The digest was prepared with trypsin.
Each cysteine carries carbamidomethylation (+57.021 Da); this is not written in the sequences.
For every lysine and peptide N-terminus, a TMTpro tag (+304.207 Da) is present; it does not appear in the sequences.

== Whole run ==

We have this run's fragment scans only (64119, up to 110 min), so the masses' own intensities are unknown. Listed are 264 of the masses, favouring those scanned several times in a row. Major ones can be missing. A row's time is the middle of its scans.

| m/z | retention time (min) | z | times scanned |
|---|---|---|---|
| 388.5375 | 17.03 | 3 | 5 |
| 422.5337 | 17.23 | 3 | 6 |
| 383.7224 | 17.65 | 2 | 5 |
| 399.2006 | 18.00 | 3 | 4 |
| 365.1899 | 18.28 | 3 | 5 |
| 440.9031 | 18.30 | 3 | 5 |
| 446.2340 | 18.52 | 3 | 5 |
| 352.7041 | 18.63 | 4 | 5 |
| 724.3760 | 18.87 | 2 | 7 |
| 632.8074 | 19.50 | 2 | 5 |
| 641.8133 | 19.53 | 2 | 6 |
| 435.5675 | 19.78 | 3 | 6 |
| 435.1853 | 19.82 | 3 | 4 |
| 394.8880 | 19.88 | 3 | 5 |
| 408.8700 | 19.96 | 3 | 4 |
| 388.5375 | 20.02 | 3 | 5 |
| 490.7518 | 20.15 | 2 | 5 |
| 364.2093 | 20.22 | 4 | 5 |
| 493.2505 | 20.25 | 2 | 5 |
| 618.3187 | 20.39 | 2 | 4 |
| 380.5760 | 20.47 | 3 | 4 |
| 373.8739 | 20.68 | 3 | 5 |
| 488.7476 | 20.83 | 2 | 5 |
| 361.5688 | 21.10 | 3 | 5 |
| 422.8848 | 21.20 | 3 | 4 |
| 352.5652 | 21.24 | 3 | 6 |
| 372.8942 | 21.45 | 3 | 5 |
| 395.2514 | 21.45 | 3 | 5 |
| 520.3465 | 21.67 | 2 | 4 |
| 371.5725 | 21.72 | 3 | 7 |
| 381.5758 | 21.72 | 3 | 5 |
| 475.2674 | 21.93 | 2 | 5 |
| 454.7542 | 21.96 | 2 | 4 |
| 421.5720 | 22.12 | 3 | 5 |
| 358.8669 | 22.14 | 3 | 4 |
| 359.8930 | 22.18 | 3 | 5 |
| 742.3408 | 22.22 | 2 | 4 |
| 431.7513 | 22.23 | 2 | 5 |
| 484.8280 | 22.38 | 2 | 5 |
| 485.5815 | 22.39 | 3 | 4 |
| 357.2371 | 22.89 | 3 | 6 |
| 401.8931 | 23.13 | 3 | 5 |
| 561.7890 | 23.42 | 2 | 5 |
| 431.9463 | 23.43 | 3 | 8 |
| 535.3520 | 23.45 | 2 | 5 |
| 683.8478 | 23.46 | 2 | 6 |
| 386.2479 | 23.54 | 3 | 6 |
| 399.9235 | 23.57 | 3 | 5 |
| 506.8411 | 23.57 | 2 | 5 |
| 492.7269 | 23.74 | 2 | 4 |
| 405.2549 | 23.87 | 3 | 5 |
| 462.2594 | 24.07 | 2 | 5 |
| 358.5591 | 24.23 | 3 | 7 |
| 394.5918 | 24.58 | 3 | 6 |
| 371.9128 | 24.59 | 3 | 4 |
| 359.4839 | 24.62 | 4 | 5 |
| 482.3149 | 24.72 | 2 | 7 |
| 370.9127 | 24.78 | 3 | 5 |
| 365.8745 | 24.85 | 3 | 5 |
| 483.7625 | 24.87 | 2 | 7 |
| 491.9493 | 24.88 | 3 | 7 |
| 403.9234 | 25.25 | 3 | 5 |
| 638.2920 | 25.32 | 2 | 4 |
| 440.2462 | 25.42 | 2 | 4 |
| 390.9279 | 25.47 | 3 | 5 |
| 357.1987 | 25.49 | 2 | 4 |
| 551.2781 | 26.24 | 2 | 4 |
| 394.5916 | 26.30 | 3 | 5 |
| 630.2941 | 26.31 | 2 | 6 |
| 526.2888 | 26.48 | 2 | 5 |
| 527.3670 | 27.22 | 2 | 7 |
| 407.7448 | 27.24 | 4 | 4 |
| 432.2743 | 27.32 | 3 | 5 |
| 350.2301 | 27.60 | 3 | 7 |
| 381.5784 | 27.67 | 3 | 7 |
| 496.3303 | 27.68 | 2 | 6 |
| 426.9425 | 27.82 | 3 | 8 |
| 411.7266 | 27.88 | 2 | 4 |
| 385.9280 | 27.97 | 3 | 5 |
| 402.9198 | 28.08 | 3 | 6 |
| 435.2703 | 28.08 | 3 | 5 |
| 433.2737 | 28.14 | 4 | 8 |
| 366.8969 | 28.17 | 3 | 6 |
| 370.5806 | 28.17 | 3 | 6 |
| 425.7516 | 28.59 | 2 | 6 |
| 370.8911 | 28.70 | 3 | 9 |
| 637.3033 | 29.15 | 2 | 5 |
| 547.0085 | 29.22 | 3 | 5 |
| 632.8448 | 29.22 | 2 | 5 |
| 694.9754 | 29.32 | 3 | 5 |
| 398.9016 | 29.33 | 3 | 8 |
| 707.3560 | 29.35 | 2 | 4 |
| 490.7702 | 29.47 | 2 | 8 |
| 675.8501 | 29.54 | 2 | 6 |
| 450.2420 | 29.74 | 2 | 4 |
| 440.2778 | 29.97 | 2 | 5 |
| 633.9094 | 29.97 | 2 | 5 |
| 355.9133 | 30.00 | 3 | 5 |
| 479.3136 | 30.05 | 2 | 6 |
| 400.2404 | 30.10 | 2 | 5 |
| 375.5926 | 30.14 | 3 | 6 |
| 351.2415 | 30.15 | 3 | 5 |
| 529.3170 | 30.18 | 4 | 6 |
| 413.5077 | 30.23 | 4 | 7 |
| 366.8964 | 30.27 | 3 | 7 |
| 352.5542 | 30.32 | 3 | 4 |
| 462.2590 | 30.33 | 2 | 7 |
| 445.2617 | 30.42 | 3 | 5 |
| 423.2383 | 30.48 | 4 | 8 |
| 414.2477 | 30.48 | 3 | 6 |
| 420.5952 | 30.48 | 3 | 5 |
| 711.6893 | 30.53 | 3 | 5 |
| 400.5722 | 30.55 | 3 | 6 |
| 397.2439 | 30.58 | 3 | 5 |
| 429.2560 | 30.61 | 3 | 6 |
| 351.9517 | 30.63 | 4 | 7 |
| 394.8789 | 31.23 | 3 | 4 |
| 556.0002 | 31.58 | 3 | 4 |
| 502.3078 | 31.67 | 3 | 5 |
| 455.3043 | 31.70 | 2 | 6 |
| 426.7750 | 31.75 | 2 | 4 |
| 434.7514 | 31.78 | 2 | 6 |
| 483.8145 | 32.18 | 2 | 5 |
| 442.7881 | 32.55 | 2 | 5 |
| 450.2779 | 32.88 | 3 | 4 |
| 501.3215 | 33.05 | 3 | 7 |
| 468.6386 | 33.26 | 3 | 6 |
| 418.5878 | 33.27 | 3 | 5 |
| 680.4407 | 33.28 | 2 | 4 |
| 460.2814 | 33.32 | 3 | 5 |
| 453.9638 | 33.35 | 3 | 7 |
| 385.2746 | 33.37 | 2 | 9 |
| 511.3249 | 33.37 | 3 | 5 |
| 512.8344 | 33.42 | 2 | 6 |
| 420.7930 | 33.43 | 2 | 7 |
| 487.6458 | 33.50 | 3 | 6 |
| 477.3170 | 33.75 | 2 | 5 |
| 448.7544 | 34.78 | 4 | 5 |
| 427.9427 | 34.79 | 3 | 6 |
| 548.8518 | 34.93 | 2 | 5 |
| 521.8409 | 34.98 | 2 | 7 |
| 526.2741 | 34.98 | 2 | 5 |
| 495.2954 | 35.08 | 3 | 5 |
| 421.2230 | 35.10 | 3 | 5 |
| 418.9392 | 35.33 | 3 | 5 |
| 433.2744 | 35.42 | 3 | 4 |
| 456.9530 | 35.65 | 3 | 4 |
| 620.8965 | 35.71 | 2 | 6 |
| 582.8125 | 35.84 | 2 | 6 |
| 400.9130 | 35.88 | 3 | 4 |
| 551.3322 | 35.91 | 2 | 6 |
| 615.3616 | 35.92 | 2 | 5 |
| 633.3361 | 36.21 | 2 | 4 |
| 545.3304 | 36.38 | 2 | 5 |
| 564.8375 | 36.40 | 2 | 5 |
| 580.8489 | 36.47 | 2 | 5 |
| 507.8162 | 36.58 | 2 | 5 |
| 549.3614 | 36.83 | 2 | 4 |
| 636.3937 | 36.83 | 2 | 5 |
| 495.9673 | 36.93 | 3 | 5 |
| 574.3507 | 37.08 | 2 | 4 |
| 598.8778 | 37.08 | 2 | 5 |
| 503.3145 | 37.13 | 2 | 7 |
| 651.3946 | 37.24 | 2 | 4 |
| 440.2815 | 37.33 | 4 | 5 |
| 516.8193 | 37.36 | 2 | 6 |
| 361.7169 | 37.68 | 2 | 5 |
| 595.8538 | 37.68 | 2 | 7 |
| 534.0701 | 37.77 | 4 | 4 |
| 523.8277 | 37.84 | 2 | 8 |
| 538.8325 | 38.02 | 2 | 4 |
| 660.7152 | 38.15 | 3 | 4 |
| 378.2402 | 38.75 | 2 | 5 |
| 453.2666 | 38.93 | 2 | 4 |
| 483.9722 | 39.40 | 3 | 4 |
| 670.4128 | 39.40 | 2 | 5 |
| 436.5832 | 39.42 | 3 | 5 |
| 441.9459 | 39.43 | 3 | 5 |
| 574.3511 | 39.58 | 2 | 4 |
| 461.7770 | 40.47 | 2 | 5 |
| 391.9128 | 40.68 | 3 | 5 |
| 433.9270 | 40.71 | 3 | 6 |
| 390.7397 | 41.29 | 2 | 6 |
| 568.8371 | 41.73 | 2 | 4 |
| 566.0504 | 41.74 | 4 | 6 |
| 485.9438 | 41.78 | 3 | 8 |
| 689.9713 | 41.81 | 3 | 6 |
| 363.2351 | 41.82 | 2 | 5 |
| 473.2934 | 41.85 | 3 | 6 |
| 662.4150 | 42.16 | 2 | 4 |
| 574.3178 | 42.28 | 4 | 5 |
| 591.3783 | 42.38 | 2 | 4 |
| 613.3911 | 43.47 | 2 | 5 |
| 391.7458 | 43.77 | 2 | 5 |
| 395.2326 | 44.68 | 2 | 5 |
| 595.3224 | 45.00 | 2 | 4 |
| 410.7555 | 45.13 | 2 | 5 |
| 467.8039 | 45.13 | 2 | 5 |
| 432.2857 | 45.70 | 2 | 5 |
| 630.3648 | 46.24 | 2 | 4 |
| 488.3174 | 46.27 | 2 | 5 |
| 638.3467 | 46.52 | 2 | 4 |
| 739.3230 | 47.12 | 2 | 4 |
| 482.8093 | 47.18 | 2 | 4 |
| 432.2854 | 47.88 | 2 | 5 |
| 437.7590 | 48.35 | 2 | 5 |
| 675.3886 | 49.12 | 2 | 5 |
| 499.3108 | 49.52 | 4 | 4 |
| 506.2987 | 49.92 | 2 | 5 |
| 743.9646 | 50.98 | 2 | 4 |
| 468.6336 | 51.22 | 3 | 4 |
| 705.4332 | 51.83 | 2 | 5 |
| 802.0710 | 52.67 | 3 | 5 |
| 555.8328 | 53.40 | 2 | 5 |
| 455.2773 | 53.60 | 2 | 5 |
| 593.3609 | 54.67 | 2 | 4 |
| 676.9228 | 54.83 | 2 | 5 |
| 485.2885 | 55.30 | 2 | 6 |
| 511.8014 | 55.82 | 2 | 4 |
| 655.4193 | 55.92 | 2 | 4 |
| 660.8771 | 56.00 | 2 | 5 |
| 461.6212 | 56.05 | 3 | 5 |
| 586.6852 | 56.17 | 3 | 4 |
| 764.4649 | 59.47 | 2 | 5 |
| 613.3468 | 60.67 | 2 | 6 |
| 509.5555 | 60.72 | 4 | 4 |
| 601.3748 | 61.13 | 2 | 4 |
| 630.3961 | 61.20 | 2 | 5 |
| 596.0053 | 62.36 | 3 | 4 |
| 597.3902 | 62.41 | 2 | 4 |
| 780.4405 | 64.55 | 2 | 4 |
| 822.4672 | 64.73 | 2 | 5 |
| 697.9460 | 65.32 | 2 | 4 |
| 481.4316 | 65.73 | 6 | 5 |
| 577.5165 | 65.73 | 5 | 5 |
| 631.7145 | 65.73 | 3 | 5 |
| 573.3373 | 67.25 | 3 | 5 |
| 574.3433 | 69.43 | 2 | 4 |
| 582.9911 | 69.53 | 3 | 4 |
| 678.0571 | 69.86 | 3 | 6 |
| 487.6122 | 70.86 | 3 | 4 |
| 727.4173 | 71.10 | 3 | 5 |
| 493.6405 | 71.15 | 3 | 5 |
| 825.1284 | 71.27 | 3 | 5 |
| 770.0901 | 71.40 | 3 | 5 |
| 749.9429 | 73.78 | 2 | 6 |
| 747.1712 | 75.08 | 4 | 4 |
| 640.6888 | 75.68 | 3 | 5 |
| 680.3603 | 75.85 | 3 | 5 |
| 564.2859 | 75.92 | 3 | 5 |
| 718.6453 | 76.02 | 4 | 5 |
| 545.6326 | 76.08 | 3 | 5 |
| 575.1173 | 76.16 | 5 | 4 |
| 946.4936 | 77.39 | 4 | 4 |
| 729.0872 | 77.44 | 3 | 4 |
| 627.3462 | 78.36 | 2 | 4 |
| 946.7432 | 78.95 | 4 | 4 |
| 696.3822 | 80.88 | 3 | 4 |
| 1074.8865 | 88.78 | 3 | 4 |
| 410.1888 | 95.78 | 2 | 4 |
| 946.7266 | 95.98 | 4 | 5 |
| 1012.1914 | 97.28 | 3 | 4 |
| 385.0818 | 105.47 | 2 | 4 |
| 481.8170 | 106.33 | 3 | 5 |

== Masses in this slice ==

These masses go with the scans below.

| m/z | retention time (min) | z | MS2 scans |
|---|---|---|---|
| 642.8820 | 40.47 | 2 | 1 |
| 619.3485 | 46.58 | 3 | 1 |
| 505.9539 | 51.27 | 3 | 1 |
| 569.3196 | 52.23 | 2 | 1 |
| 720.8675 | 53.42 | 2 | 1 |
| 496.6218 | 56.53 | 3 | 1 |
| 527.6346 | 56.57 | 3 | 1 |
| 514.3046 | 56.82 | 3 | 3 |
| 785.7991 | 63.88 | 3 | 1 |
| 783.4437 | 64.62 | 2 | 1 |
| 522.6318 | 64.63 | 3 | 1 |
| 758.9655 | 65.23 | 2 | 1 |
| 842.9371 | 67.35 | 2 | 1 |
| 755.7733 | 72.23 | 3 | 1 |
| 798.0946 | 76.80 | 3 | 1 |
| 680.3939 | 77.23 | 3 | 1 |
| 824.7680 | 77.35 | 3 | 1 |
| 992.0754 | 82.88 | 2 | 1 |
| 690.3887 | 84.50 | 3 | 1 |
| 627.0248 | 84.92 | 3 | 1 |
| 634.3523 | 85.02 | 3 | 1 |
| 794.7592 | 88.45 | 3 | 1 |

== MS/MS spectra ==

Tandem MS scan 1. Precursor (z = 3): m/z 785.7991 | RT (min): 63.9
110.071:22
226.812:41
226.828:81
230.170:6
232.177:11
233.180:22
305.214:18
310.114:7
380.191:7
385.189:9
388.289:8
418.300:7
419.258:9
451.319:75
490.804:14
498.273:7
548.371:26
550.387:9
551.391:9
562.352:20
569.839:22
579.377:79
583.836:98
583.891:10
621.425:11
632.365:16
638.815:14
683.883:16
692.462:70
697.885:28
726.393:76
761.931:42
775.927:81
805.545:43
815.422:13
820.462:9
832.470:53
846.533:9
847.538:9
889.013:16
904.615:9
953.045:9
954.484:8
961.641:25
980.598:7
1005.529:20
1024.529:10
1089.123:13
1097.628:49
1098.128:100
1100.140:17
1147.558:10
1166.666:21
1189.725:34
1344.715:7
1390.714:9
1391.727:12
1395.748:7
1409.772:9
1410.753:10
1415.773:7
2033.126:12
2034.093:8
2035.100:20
Peptide call: NKEGEPMGVIIQK
Confidence in the match: near certain, 99%
Peak assignments: 583.836 b5^2+, 775.927 b9^2+, 579.377 y2, 726.393 b8^2+, 451.319 y1, 692.462 y3, 832.470 b10^2+, 805.545 y4, 1189.725 y8, 697.885 b7^2+, 961.641 y6, 1166.666 b5, 562.352 y2-NH3, 305.214 tag ion, 889.013 b11^2+, 632.365 b6^2+, 490.804 b3^2+, 419.258 b1, 385.189 int(PMGV), 953.045 b12^2+, 904.615 y5, 980.598 b3, 498.273 int(PMGVI)

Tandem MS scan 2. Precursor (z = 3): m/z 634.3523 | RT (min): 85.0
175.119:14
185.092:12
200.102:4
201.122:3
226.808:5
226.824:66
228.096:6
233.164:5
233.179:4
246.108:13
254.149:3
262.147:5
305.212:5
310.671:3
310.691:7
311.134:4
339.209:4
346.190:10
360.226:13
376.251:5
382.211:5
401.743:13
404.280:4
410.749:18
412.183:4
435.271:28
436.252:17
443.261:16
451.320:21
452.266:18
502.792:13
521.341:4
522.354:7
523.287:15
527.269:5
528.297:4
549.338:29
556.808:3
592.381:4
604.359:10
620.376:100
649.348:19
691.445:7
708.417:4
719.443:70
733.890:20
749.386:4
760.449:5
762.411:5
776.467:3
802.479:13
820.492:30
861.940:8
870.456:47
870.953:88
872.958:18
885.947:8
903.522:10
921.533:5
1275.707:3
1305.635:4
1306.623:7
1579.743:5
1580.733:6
Peptide call: none found

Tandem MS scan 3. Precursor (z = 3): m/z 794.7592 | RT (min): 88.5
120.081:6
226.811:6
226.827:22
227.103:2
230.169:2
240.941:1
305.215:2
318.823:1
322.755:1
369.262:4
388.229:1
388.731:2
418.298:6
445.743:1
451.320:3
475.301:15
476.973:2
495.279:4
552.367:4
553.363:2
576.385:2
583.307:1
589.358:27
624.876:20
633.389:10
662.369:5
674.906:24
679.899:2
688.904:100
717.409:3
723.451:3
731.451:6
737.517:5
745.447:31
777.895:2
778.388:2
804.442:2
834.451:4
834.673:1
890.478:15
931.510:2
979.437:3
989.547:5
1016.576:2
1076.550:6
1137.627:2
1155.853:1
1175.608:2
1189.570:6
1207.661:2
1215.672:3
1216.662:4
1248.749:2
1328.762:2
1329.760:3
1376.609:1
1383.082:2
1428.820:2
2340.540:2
Peptide call: LEDIDVFAVGQGPGSFTGIR
Confidence in the match: very likely, 90%
Peak assignments: 890.478 b5, 120.081 immonium F, 418.298 b1, 1076.550 y11, 989.547 b6, 662.369 b3, 834.451 y8, 305.215 tag ion, 1207.661 b8, 1175.608 y12

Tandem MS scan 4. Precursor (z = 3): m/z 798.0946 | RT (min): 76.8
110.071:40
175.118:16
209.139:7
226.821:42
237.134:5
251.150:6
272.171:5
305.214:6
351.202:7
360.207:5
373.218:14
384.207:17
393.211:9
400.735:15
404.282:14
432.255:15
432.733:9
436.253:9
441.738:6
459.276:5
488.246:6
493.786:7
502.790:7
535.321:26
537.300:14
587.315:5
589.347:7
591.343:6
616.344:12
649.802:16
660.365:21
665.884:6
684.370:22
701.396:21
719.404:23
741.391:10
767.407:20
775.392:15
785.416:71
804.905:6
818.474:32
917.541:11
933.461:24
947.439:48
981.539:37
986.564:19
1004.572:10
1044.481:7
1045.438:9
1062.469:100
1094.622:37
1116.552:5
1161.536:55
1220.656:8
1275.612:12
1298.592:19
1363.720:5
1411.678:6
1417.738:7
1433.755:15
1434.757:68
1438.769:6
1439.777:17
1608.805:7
Peptide call: VMPSVVSINVEGSTTVN(+0.98)TPR
Confidence in the match: near certain, 98%
Peak assignments: 818.474 b5, 535.321 b2, 933.461 y9, 719.404 b4, 701.396 b4-H2O, 986.564 b7-H2O, 175.118 y1, 404.282 b1, 373.218 y3, 1275.612 y12, 917.541 b6, 1004.572 b7, 305.214 tag ion, 488.246 y4, 272.171 y2, 587.315 y5

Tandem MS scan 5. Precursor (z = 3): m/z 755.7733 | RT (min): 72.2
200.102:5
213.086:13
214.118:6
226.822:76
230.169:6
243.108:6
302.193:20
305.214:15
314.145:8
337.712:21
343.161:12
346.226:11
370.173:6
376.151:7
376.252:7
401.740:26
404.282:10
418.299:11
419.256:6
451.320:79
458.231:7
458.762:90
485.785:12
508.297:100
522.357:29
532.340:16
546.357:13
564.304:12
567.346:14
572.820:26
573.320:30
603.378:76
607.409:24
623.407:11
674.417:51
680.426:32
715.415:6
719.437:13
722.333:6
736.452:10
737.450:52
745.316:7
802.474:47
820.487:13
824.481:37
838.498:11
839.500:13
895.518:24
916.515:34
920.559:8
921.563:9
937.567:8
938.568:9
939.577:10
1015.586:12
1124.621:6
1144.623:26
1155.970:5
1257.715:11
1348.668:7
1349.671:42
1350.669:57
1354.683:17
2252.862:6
Peptide call: NLAAQNVELIASGGTAK
Confidence in the match: near certain, 99%
Peak assignments: 451.320 y1, 603.378 b3, 737.450 y5, 674.417 b4, 802.474 b5, 824.481 y6, 916.515 b6, 680.426 y4, 522.357 y2, 1144.623 b8, 895.518 y7, 532.340 b2, 305.214 tag ion, 719.437 y5-H2O, 343.161 int(NVE), 1015.586 b7, 1257.715 b9, 623.407 y3, 314.145 int(AQN), 419.256 b1
Another precursor seems to contribute: VYLGTVPDYSQEGVK [z=3] - 567.346 b2, 607.409 y3, 736.452 y4, 838.498 b5, 937.567 b6

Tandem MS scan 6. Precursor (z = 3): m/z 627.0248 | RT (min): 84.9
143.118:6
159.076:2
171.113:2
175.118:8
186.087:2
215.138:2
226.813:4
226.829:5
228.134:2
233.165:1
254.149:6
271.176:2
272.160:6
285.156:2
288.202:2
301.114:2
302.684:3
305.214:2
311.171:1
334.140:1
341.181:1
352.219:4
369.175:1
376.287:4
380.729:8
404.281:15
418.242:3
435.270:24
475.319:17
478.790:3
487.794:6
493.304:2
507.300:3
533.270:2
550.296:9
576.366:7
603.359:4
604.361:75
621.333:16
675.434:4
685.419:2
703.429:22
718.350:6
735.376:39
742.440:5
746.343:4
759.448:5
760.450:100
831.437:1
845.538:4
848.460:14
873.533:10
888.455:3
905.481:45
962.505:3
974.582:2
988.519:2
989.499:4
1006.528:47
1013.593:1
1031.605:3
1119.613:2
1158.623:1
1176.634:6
Peptide call: VAEVGITGLNADFLR
Confidence in the match: near certain, 99%
Peak assignments: 760.450 b5, 604.361 b3, 1006.528 y9, 905.481 y8, 735.376 y6, 435.270 y3, 703.429 b4, 475.319 b2, 621.333 y5, 404.281 b1, 848.460 y7, 873.533 b6, 550.296 y4, 175.118 y1, 576.366 a3, 1176.634 y11, 143.118 int(GI-CO), 272.160 int(GIT), 718.350 y6-NH3, 254.149 int(GIT-H2O), 742.440 b5-H2O, 376.287 a1, 845.538 a6, 989.499 y9-NH3, 675.434 a4, 888.455 y8-NH3, 418.242 y3-NH3, 1031.605 b8, 288.202 y2, 159.076 int(TG), 171.113 int(GI), 186.087 int(NA), 533.270 y4-NH3, 305.214 tag ion, 988.519 y9-H2O, 271.176 y2-NH3, 1119.613 y10, 301.114 int(NAD), 228.134 int(LN), 215.138 int(IT), 285.156 int(GLN), 685.419 b4-H2O, 974.582 b7, 1158.623 y11-H2O, 311.171 y5^2+, 1013.593 b8-H2O, 831.437 y7-NH3, 334.140 int(ADF)

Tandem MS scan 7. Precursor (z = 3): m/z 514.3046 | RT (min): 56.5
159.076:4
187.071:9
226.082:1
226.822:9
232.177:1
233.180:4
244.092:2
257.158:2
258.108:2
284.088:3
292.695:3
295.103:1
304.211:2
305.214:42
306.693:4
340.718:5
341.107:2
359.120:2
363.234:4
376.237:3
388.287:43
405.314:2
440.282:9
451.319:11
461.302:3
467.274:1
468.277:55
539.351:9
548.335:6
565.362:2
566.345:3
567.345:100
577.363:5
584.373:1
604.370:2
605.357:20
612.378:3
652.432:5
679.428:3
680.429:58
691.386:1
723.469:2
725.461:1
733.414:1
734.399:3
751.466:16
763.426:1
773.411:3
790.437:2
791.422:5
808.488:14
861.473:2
Peptide call: YVLAGE(-18.01)GNK
Confidence in the match: very likely, 90%
Peak assignments: 567.345 b2, 680.429 b3, 468.277 b1, 305.214 tag ion, 605.357 y3-NH3, 751.466 b4, 808.488 b5, 451.319 y1, 440.282 a1, 539.351 a2, 548.335 y2-NH3, 652.432 a3, 773.411 y5-NH3, 861.473 y6, 790.437 y5, 723.469 a4, 604.370 y3-H2O, 565.362 y2, 226.082 int(GE(-18.01)G), 733.414 y4

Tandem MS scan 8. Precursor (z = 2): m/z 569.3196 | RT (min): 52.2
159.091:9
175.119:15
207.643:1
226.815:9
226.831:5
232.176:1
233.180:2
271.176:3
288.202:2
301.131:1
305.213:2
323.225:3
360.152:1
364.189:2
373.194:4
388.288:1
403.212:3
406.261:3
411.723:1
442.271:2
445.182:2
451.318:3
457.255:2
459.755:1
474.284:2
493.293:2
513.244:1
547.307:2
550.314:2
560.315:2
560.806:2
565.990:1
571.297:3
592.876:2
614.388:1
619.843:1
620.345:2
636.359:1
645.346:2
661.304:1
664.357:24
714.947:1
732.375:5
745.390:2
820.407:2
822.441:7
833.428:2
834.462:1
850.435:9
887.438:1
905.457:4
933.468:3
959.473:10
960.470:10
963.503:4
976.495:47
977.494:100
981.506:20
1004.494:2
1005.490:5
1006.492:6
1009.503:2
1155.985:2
Peptide call: TSGNWLR
Confidence in the match: near certain, 99%
Peak assignments: 664.357 b4, 175.119 y1, 850.435 b5, 159.091 immonium W, 822.441 a5, 732.375 y6, 571.297 y4-NH3, 406.261 b1, 271.176 y2-NH3, 560.315 prec-H2O^2+, 288.202 y2, 560.806 prec-NH3^2+, 493.293 b2, 305.213 tag ion, 645.346 y5, 550.314 b3, 445.182 int(SGNW), 474.284 y3, 457.255 y3-NH3, 636.359 a4

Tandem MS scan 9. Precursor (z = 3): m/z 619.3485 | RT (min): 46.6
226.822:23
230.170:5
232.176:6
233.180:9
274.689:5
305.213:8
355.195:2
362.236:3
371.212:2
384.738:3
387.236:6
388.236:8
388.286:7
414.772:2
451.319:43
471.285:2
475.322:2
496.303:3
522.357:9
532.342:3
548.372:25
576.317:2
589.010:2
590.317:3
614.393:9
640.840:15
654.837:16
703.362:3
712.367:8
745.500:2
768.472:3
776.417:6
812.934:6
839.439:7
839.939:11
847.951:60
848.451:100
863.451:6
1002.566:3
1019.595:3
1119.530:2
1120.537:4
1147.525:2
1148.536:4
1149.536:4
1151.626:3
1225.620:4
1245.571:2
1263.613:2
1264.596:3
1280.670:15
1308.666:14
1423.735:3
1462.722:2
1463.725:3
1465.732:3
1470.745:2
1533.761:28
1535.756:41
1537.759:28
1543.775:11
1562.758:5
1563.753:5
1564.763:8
Peptide call: GIRPGAYCEPK
Confidence in the match: near certain, 99%
Peak assignments: 451.319 y1, 548.372 y2, 654.837 b9^2+, 1280.670 a9, 1308.666 b9, 614.393 b3-NH3, 305.213 tag ion, 274.689 y2^2+, 1225.620 y8, 590.317 b8^2+, 768.472 b5-NH3, 703.362 b10^2+, 384.738 b5-NH3^2+, 362.236 b1, 1019.595 b7, 1002.566 b7-NH3, 475.322 b2

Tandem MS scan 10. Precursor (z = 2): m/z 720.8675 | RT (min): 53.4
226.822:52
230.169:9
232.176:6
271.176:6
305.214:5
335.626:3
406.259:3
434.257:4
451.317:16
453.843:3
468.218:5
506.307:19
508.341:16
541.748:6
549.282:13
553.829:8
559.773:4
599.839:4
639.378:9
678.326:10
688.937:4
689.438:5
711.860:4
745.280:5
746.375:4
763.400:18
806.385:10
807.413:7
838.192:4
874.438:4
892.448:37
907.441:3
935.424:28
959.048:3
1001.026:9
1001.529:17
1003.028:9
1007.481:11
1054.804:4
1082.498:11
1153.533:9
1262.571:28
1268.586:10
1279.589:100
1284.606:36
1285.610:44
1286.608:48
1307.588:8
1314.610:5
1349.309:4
Peptide call: EDEQEFALR
Confidence in the match: near certain, 99%
Peak assignments: 892.448 y7, 935.424 b5, 506.307 y4, 763.400 y6, 549.282 b2, 1007.481 y8, 1082.498 b6, 678.326 b3, 806.385 b4, 1153.533 b7, 271.176 y2-NH3, 305.214 tag ion, 434.257 b1, 746.375 y6-NH3, 711.860 prec-H2O^2+, 874.438 y7-H2O, 406.259 a1

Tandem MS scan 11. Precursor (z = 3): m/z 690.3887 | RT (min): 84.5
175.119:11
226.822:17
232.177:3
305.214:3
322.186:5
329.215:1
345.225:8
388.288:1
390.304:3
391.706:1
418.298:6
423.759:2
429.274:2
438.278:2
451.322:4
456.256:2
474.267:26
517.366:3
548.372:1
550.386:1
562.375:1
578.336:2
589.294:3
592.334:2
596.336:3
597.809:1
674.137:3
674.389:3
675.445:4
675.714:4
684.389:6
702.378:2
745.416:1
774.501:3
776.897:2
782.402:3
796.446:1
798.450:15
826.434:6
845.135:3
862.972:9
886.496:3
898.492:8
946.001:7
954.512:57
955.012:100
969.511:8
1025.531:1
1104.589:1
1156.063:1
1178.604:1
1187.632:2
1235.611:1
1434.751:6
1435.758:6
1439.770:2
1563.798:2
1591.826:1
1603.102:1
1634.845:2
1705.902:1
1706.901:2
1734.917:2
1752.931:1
Peptide call: no confident match

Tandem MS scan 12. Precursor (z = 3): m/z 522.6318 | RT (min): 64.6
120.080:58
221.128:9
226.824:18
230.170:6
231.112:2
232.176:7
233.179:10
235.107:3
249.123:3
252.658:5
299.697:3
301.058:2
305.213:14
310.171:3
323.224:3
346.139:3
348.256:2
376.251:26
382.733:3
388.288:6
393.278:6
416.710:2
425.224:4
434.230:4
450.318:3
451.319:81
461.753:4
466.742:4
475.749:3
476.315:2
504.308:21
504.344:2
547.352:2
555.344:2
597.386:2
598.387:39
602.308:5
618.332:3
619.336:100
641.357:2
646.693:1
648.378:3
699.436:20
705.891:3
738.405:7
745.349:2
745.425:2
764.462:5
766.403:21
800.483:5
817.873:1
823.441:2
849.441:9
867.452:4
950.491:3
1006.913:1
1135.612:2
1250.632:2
Peptide call: AQDFTTFK
Confidence in the match: near certain, 99%
Peak assignments: 619.336 b3, 451.319 y1, 120.080 immonium F, 598.387 y2, 376.251 b1, 504.308 b2, 766.403 b4, 699.436 y3, 305.213 tag ion, 221.128 int(FT-CO), 849.441 b5-H2O, 738.405 a4, 800.483 y4, 602.308 b3-NH3, 867.452 b5, 299.697 y2^2+, 950.491 b6-H2O, 249.123 int(FT), 476.315 a2, 231.112 int(FT-H2O), 348.256 a1

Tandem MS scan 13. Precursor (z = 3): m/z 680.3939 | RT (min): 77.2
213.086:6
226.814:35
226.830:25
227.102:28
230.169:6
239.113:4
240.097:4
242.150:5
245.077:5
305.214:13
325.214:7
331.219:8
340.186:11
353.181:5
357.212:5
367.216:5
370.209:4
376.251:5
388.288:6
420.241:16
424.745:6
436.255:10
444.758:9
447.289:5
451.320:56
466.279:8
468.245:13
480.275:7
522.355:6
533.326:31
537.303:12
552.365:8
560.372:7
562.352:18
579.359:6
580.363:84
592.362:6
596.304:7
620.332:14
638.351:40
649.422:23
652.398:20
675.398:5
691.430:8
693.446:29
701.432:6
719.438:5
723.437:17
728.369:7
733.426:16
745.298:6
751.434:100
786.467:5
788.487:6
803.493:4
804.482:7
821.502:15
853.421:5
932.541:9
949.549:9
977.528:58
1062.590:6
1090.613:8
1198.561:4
Peptide call: MTTLPEIQQIEK
Confidence in the match: near certain, 99%
Peak assignments: 751.434 b4, 580.363 y2, 977.528 b6, 451.320 y1, 638.351 b3, 693.446 y3, 227.102 int(PE), 562.352 y2-H2O, 723.437 a4, 733.426 b4-H2O, 821.502 y4, 468.245 int(PEIQ), 305.214 tag ion, 537.303 b2, 340.186 int(LPE), 436.255 b1, 932.541 y5-NH3, 466.279 y5-H2O^2+, 1090.613 b7, 804.482 y4-NH3, 596.304 int(PEIQQ), 242.150 int(IQ), 370.209 int(IQQ), 803.493 y4-H2O

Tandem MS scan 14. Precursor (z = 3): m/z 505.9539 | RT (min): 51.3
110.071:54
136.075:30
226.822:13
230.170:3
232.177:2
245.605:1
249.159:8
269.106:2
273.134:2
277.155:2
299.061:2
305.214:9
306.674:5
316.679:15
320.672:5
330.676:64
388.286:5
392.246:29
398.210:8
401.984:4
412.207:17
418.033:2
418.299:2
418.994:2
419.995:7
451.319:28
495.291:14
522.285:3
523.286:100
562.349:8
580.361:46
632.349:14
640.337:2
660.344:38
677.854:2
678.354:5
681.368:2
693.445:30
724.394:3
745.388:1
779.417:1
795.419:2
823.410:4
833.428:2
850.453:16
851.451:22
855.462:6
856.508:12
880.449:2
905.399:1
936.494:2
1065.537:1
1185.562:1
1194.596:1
Peptide call: SMHYLEK
Confidence in the match: near certain, 99%
Peak assignments: 523.286 b2, 330.676 b3^2+, 110.071 immonium H, 580.361 y2, 660.344 b3, 693.445 y3, 136.075 immonium Y, 392.246 b1, 451.319 y1, 412.207 b4^2+, 495.291 a2, 632.349 a3, 856.508 y4, 305.214 tag ion, 562.349 y2-H2O, 249.159 int(YL-CO), 823.410 b4, 269.106 int(MH), 936.494 b5, 277.155 int(YL), 1065.537 b6

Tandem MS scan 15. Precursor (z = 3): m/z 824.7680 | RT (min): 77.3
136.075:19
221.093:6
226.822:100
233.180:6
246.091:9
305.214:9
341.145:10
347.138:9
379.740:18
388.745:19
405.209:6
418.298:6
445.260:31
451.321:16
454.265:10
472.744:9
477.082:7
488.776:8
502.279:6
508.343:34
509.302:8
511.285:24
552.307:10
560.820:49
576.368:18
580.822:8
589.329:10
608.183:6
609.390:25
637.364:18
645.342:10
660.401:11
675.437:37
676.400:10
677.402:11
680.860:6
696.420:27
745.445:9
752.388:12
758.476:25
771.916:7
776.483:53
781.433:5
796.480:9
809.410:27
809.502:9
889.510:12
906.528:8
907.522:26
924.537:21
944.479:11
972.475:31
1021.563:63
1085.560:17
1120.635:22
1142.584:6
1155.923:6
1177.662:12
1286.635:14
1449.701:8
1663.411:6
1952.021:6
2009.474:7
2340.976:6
Peptide call: GFQN(+0.98)GYLGSGYVDLSTGK
Confidence in the match: near certain, 99%
Peak assignments: 508.343 y2, 972.475 b6, 696.420 y4, 809.410 b5, 609.390 y3, 924.537 y6, 136.075 immonium Y, 637.364 b3, 1085.560 b7, 451.321 y1, 1286.635 b10, 752.388 b4, 944.479 a6, 305.214 tag ion, 809.502 y5, 1449.701 b11, 906.528 y6-H2O, 509.302 b2, 1142.584 b8

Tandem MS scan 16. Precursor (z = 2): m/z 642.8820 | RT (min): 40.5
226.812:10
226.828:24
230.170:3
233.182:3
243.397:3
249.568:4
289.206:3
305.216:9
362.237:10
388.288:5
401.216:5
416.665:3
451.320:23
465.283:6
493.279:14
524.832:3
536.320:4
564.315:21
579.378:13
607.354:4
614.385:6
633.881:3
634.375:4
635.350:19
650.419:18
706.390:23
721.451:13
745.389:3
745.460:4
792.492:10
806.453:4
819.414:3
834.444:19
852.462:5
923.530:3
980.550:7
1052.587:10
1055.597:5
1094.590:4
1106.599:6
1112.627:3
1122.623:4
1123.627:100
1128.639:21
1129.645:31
Peptide call: GMAAAQK
Confidence in the match: near certain, 99%
Peak assignments: 451.320 y1, 706.390 b5, 564.315 b3, 635.350 b4, 834.444 b6, 650.419 y3, 493.279 b2, 579.378 y2, 721.451 y4, 792.492 y5, 362.237 b1, 305.216 tag ion, 465.283 a2, 634.375 prec-NH3^2+, 806.453 a6, 536.320 a3, 607.354 a4, 633.881 prec-H2O^2+, 923.530 y6

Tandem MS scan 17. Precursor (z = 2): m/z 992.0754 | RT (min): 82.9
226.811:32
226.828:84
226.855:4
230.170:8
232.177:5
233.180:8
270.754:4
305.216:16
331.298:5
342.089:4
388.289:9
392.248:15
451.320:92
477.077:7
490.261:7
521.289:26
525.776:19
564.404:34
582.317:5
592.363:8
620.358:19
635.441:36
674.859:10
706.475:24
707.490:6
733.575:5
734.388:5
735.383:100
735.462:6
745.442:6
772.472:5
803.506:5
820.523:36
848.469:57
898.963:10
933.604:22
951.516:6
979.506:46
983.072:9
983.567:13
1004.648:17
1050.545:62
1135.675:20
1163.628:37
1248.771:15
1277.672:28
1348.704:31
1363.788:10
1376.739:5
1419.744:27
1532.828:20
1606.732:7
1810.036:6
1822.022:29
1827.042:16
Peptide call: SEVDIMALNAAIK
Confidence in the match: near certain, 99%
Peak assignments: 735.383 b4, 451.320 y1, 1050.545 b7, 848.469 b5, 979.506 b6, 1163.628 b8, 820.523 y5, 635.441 y3, 564.404 y2, 1348.704 b10, 1277.672 b9, 1419.744 b11, 521.289 b2, 706.475 y4, 933.604 y6, 1532.828 b12, 1135.675 y8, 620.358 b3, 1004.648 y7, 305.216 tag ion, 392.248 b1, 1248.771 y9, 983.567 prec-NH3^2+, 1363.788 y10, 983.072 prec-H2O^2+, 592.363 a3, 951.516 a6

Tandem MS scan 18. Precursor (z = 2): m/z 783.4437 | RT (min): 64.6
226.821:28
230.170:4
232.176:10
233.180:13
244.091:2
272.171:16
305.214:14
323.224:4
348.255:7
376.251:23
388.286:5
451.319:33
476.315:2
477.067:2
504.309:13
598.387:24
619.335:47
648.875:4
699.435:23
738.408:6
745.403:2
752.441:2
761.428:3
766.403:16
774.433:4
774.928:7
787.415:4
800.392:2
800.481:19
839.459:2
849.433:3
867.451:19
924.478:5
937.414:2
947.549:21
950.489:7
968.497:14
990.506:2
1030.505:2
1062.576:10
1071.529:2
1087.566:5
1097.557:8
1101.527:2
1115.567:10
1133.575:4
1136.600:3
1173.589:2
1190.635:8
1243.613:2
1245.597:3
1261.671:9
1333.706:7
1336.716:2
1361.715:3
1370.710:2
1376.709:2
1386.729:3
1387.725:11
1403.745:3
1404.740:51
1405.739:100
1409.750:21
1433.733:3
Same neutral mass as scan 12, at another charge and at about the same time. Shared peaks include scan 12's b2, b3, b4, b5, y1, y2, y3 and y4.
Peptide call: AQDFTTFK
Confidence in the match: near certain, 99%
Peak assignments: 619.335 b3, 451.319 y1, 598.387 y2, 376.251 b1, 699.435 y3, 947.549 y5, 867.451 b5, 800.481 y4, 766.403 b4, 305.214 tag ion, 968.497 b6, 504.309 b2, 1115.567 b7, 1062.576 y6, 1190.635 y7, 1097.557 b7-H2O, 348.255 a1, 774.928 prec-NH3^2+, 950.489 b6-H2O, 738.408 a4, 1087.566 a7, 774.433 prec-H2O^2+, 849.433 b5-H2O, 476.315 a2, 244.091 int(QD), 839.459 a5

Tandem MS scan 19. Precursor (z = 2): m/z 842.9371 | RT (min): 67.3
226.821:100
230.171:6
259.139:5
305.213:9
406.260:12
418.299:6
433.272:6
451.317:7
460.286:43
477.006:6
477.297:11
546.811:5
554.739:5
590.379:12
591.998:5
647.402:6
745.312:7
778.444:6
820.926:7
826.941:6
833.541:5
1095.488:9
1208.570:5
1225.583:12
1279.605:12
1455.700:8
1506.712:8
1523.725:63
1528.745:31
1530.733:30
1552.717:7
Peptide call: TALGMSMNDLATR
Confidence in the match: near certain, 98%
Peak assignments: 460.286 y4, 406.260 b1, 1279.605 y12, 590.379 b3, 1225.583 b9, 477.297 b2, 305.213 tag ion, 1095.488 y10, 778.444 b5, 647.402 b4, 1208.570 y11, 259.139 y2-NH3

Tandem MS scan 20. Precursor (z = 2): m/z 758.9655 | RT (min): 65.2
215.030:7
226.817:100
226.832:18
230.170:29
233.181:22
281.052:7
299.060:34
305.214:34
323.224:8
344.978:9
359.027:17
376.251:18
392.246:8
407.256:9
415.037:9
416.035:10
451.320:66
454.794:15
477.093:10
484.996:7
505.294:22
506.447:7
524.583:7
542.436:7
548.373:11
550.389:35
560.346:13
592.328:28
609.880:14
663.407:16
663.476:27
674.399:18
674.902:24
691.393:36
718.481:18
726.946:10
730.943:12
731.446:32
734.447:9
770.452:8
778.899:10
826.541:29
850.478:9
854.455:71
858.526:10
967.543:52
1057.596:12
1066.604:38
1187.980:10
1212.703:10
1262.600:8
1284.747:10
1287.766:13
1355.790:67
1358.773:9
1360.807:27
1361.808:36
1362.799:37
Peptide call: AESVYLVK
Confidence in the match: near certain, 99%
Peak assignments: 854.455 b5, 451.320 y1, 967.543 b6, 1066.604 b7, 691.393 b4, 550.389 y2, 305.214 tag ion, 826.541 y4, 592.328 b3, 663.476 y3, 505.294 b2, 376.251 b1, 454.794 y5-NH3^2+

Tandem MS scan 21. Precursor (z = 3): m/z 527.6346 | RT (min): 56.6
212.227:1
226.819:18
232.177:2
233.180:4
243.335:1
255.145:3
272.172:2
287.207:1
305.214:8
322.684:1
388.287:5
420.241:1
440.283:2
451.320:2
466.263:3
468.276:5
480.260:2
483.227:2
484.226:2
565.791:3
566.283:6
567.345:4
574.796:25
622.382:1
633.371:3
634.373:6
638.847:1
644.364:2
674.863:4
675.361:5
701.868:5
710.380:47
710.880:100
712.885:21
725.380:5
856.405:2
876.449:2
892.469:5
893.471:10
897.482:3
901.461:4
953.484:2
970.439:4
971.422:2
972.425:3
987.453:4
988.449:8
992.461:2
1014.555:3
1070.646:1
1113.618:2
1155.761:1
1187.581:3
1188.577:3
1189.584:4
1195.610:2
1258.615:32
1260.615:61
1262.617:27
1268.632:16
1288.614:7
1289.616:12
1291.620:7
Peptide call: YVLAGEGNK and a sodium ion in place of a proton (+21.982 Da), position not fixed by the fragments
Confidence in the match: toss-up, 40%
Peak assignments: 305.214 tag ion, 468.276 b1, 567.345 b2, 901.461 y6, 1014.555 y7, 440.283 a1, 1113.618 y8, 451.320 y1, 622.382 y3

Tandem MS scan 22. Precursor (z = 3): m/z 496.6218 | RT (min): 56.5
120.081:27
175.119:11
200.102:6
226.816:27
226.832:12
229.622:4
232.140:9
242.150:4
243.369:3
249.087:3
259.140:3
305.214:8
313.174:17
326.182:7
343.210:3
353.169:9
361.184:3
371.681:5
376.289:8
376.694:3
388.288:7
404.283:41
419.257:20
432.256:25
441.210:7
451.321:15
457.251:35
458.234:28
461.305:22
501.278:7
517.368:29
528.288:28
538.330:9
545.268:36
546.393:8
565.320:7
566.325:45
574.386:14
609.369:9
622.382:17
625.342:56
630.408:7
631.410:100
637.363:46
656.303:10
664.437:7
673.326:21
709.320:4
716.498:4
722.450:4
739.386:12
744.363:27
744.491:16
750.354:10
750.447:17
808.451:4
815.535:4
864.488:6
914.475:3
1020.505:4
Peptide call: VGLGIAQSPEGR
Confidence in the match: near certain, 99%
Peak assignments: 631.410 b4, 404.283 b1, 545.268 y5, 458.234 y4, 744.363 y7, 461.305 b2, 673.326 y6, 744.491 b5, 574.386 b3, 175.119 y1, 656.303 y6-NH3, 232.140 y2, 546.393 a3, 305.214 tag ion, 376.289 a1, 441.210 y4-NH3, 716.498 a5, 815.535 b6, 229.622 y4^2+, 242.150 int(GIA), 361.184 y3, 914.475 y9

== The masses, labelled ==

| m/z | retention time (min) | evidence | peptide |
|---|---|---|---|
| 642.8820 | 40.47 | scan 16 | GMAAAQK |
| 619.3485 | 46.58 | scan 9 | GIRPGAYCEPK |
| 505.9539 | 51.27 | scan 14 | SMHYLEK |
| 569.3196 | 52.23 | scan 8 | TSGNWLR |
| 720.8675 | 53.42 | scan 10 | EDEQEFALR |
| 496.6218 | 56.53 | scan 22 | VGLGIAQSPEGR |
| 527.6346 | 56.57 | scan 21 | YVLAGEGNK and a sodium ion in place of a proton (+21.982 Da), position not fixed by the fragments (only a guess) |
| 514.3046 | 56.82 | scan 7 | YVLAGE(-18.01)GNK |
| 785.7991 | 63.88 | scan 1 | NKEGEPMGVIIQK |
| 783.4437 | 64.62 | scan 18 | AQDFTTFK |
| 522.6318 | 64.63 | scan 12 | AQDFTTFK |
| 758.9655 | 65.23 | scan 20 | AESVYLVK |
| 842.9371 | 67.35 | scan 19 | TALGMSMNDLATR |
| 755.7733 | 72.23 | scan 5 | NLAAQNVELIASGGTAK |
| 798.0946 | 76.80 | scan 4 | VMPSVVSINVEGSTTVN(+0.98)TPR |
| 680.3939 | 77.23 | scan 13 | MTTLPEIQQIEK |
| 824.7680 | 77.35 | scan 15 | GFQN(+0.98)GYLGSGYVDLSTGK |
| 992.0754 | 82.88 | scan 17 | SEVDIMALNAAIK |
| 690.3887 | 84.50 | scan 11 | unlabelled |
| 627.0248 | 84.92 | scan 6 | VAEVGITGLNADFLR |
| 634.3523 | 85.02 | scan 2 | unlabelled |
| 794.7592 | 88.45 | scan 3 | LEDIDVFAVGQGPGSFTGIR |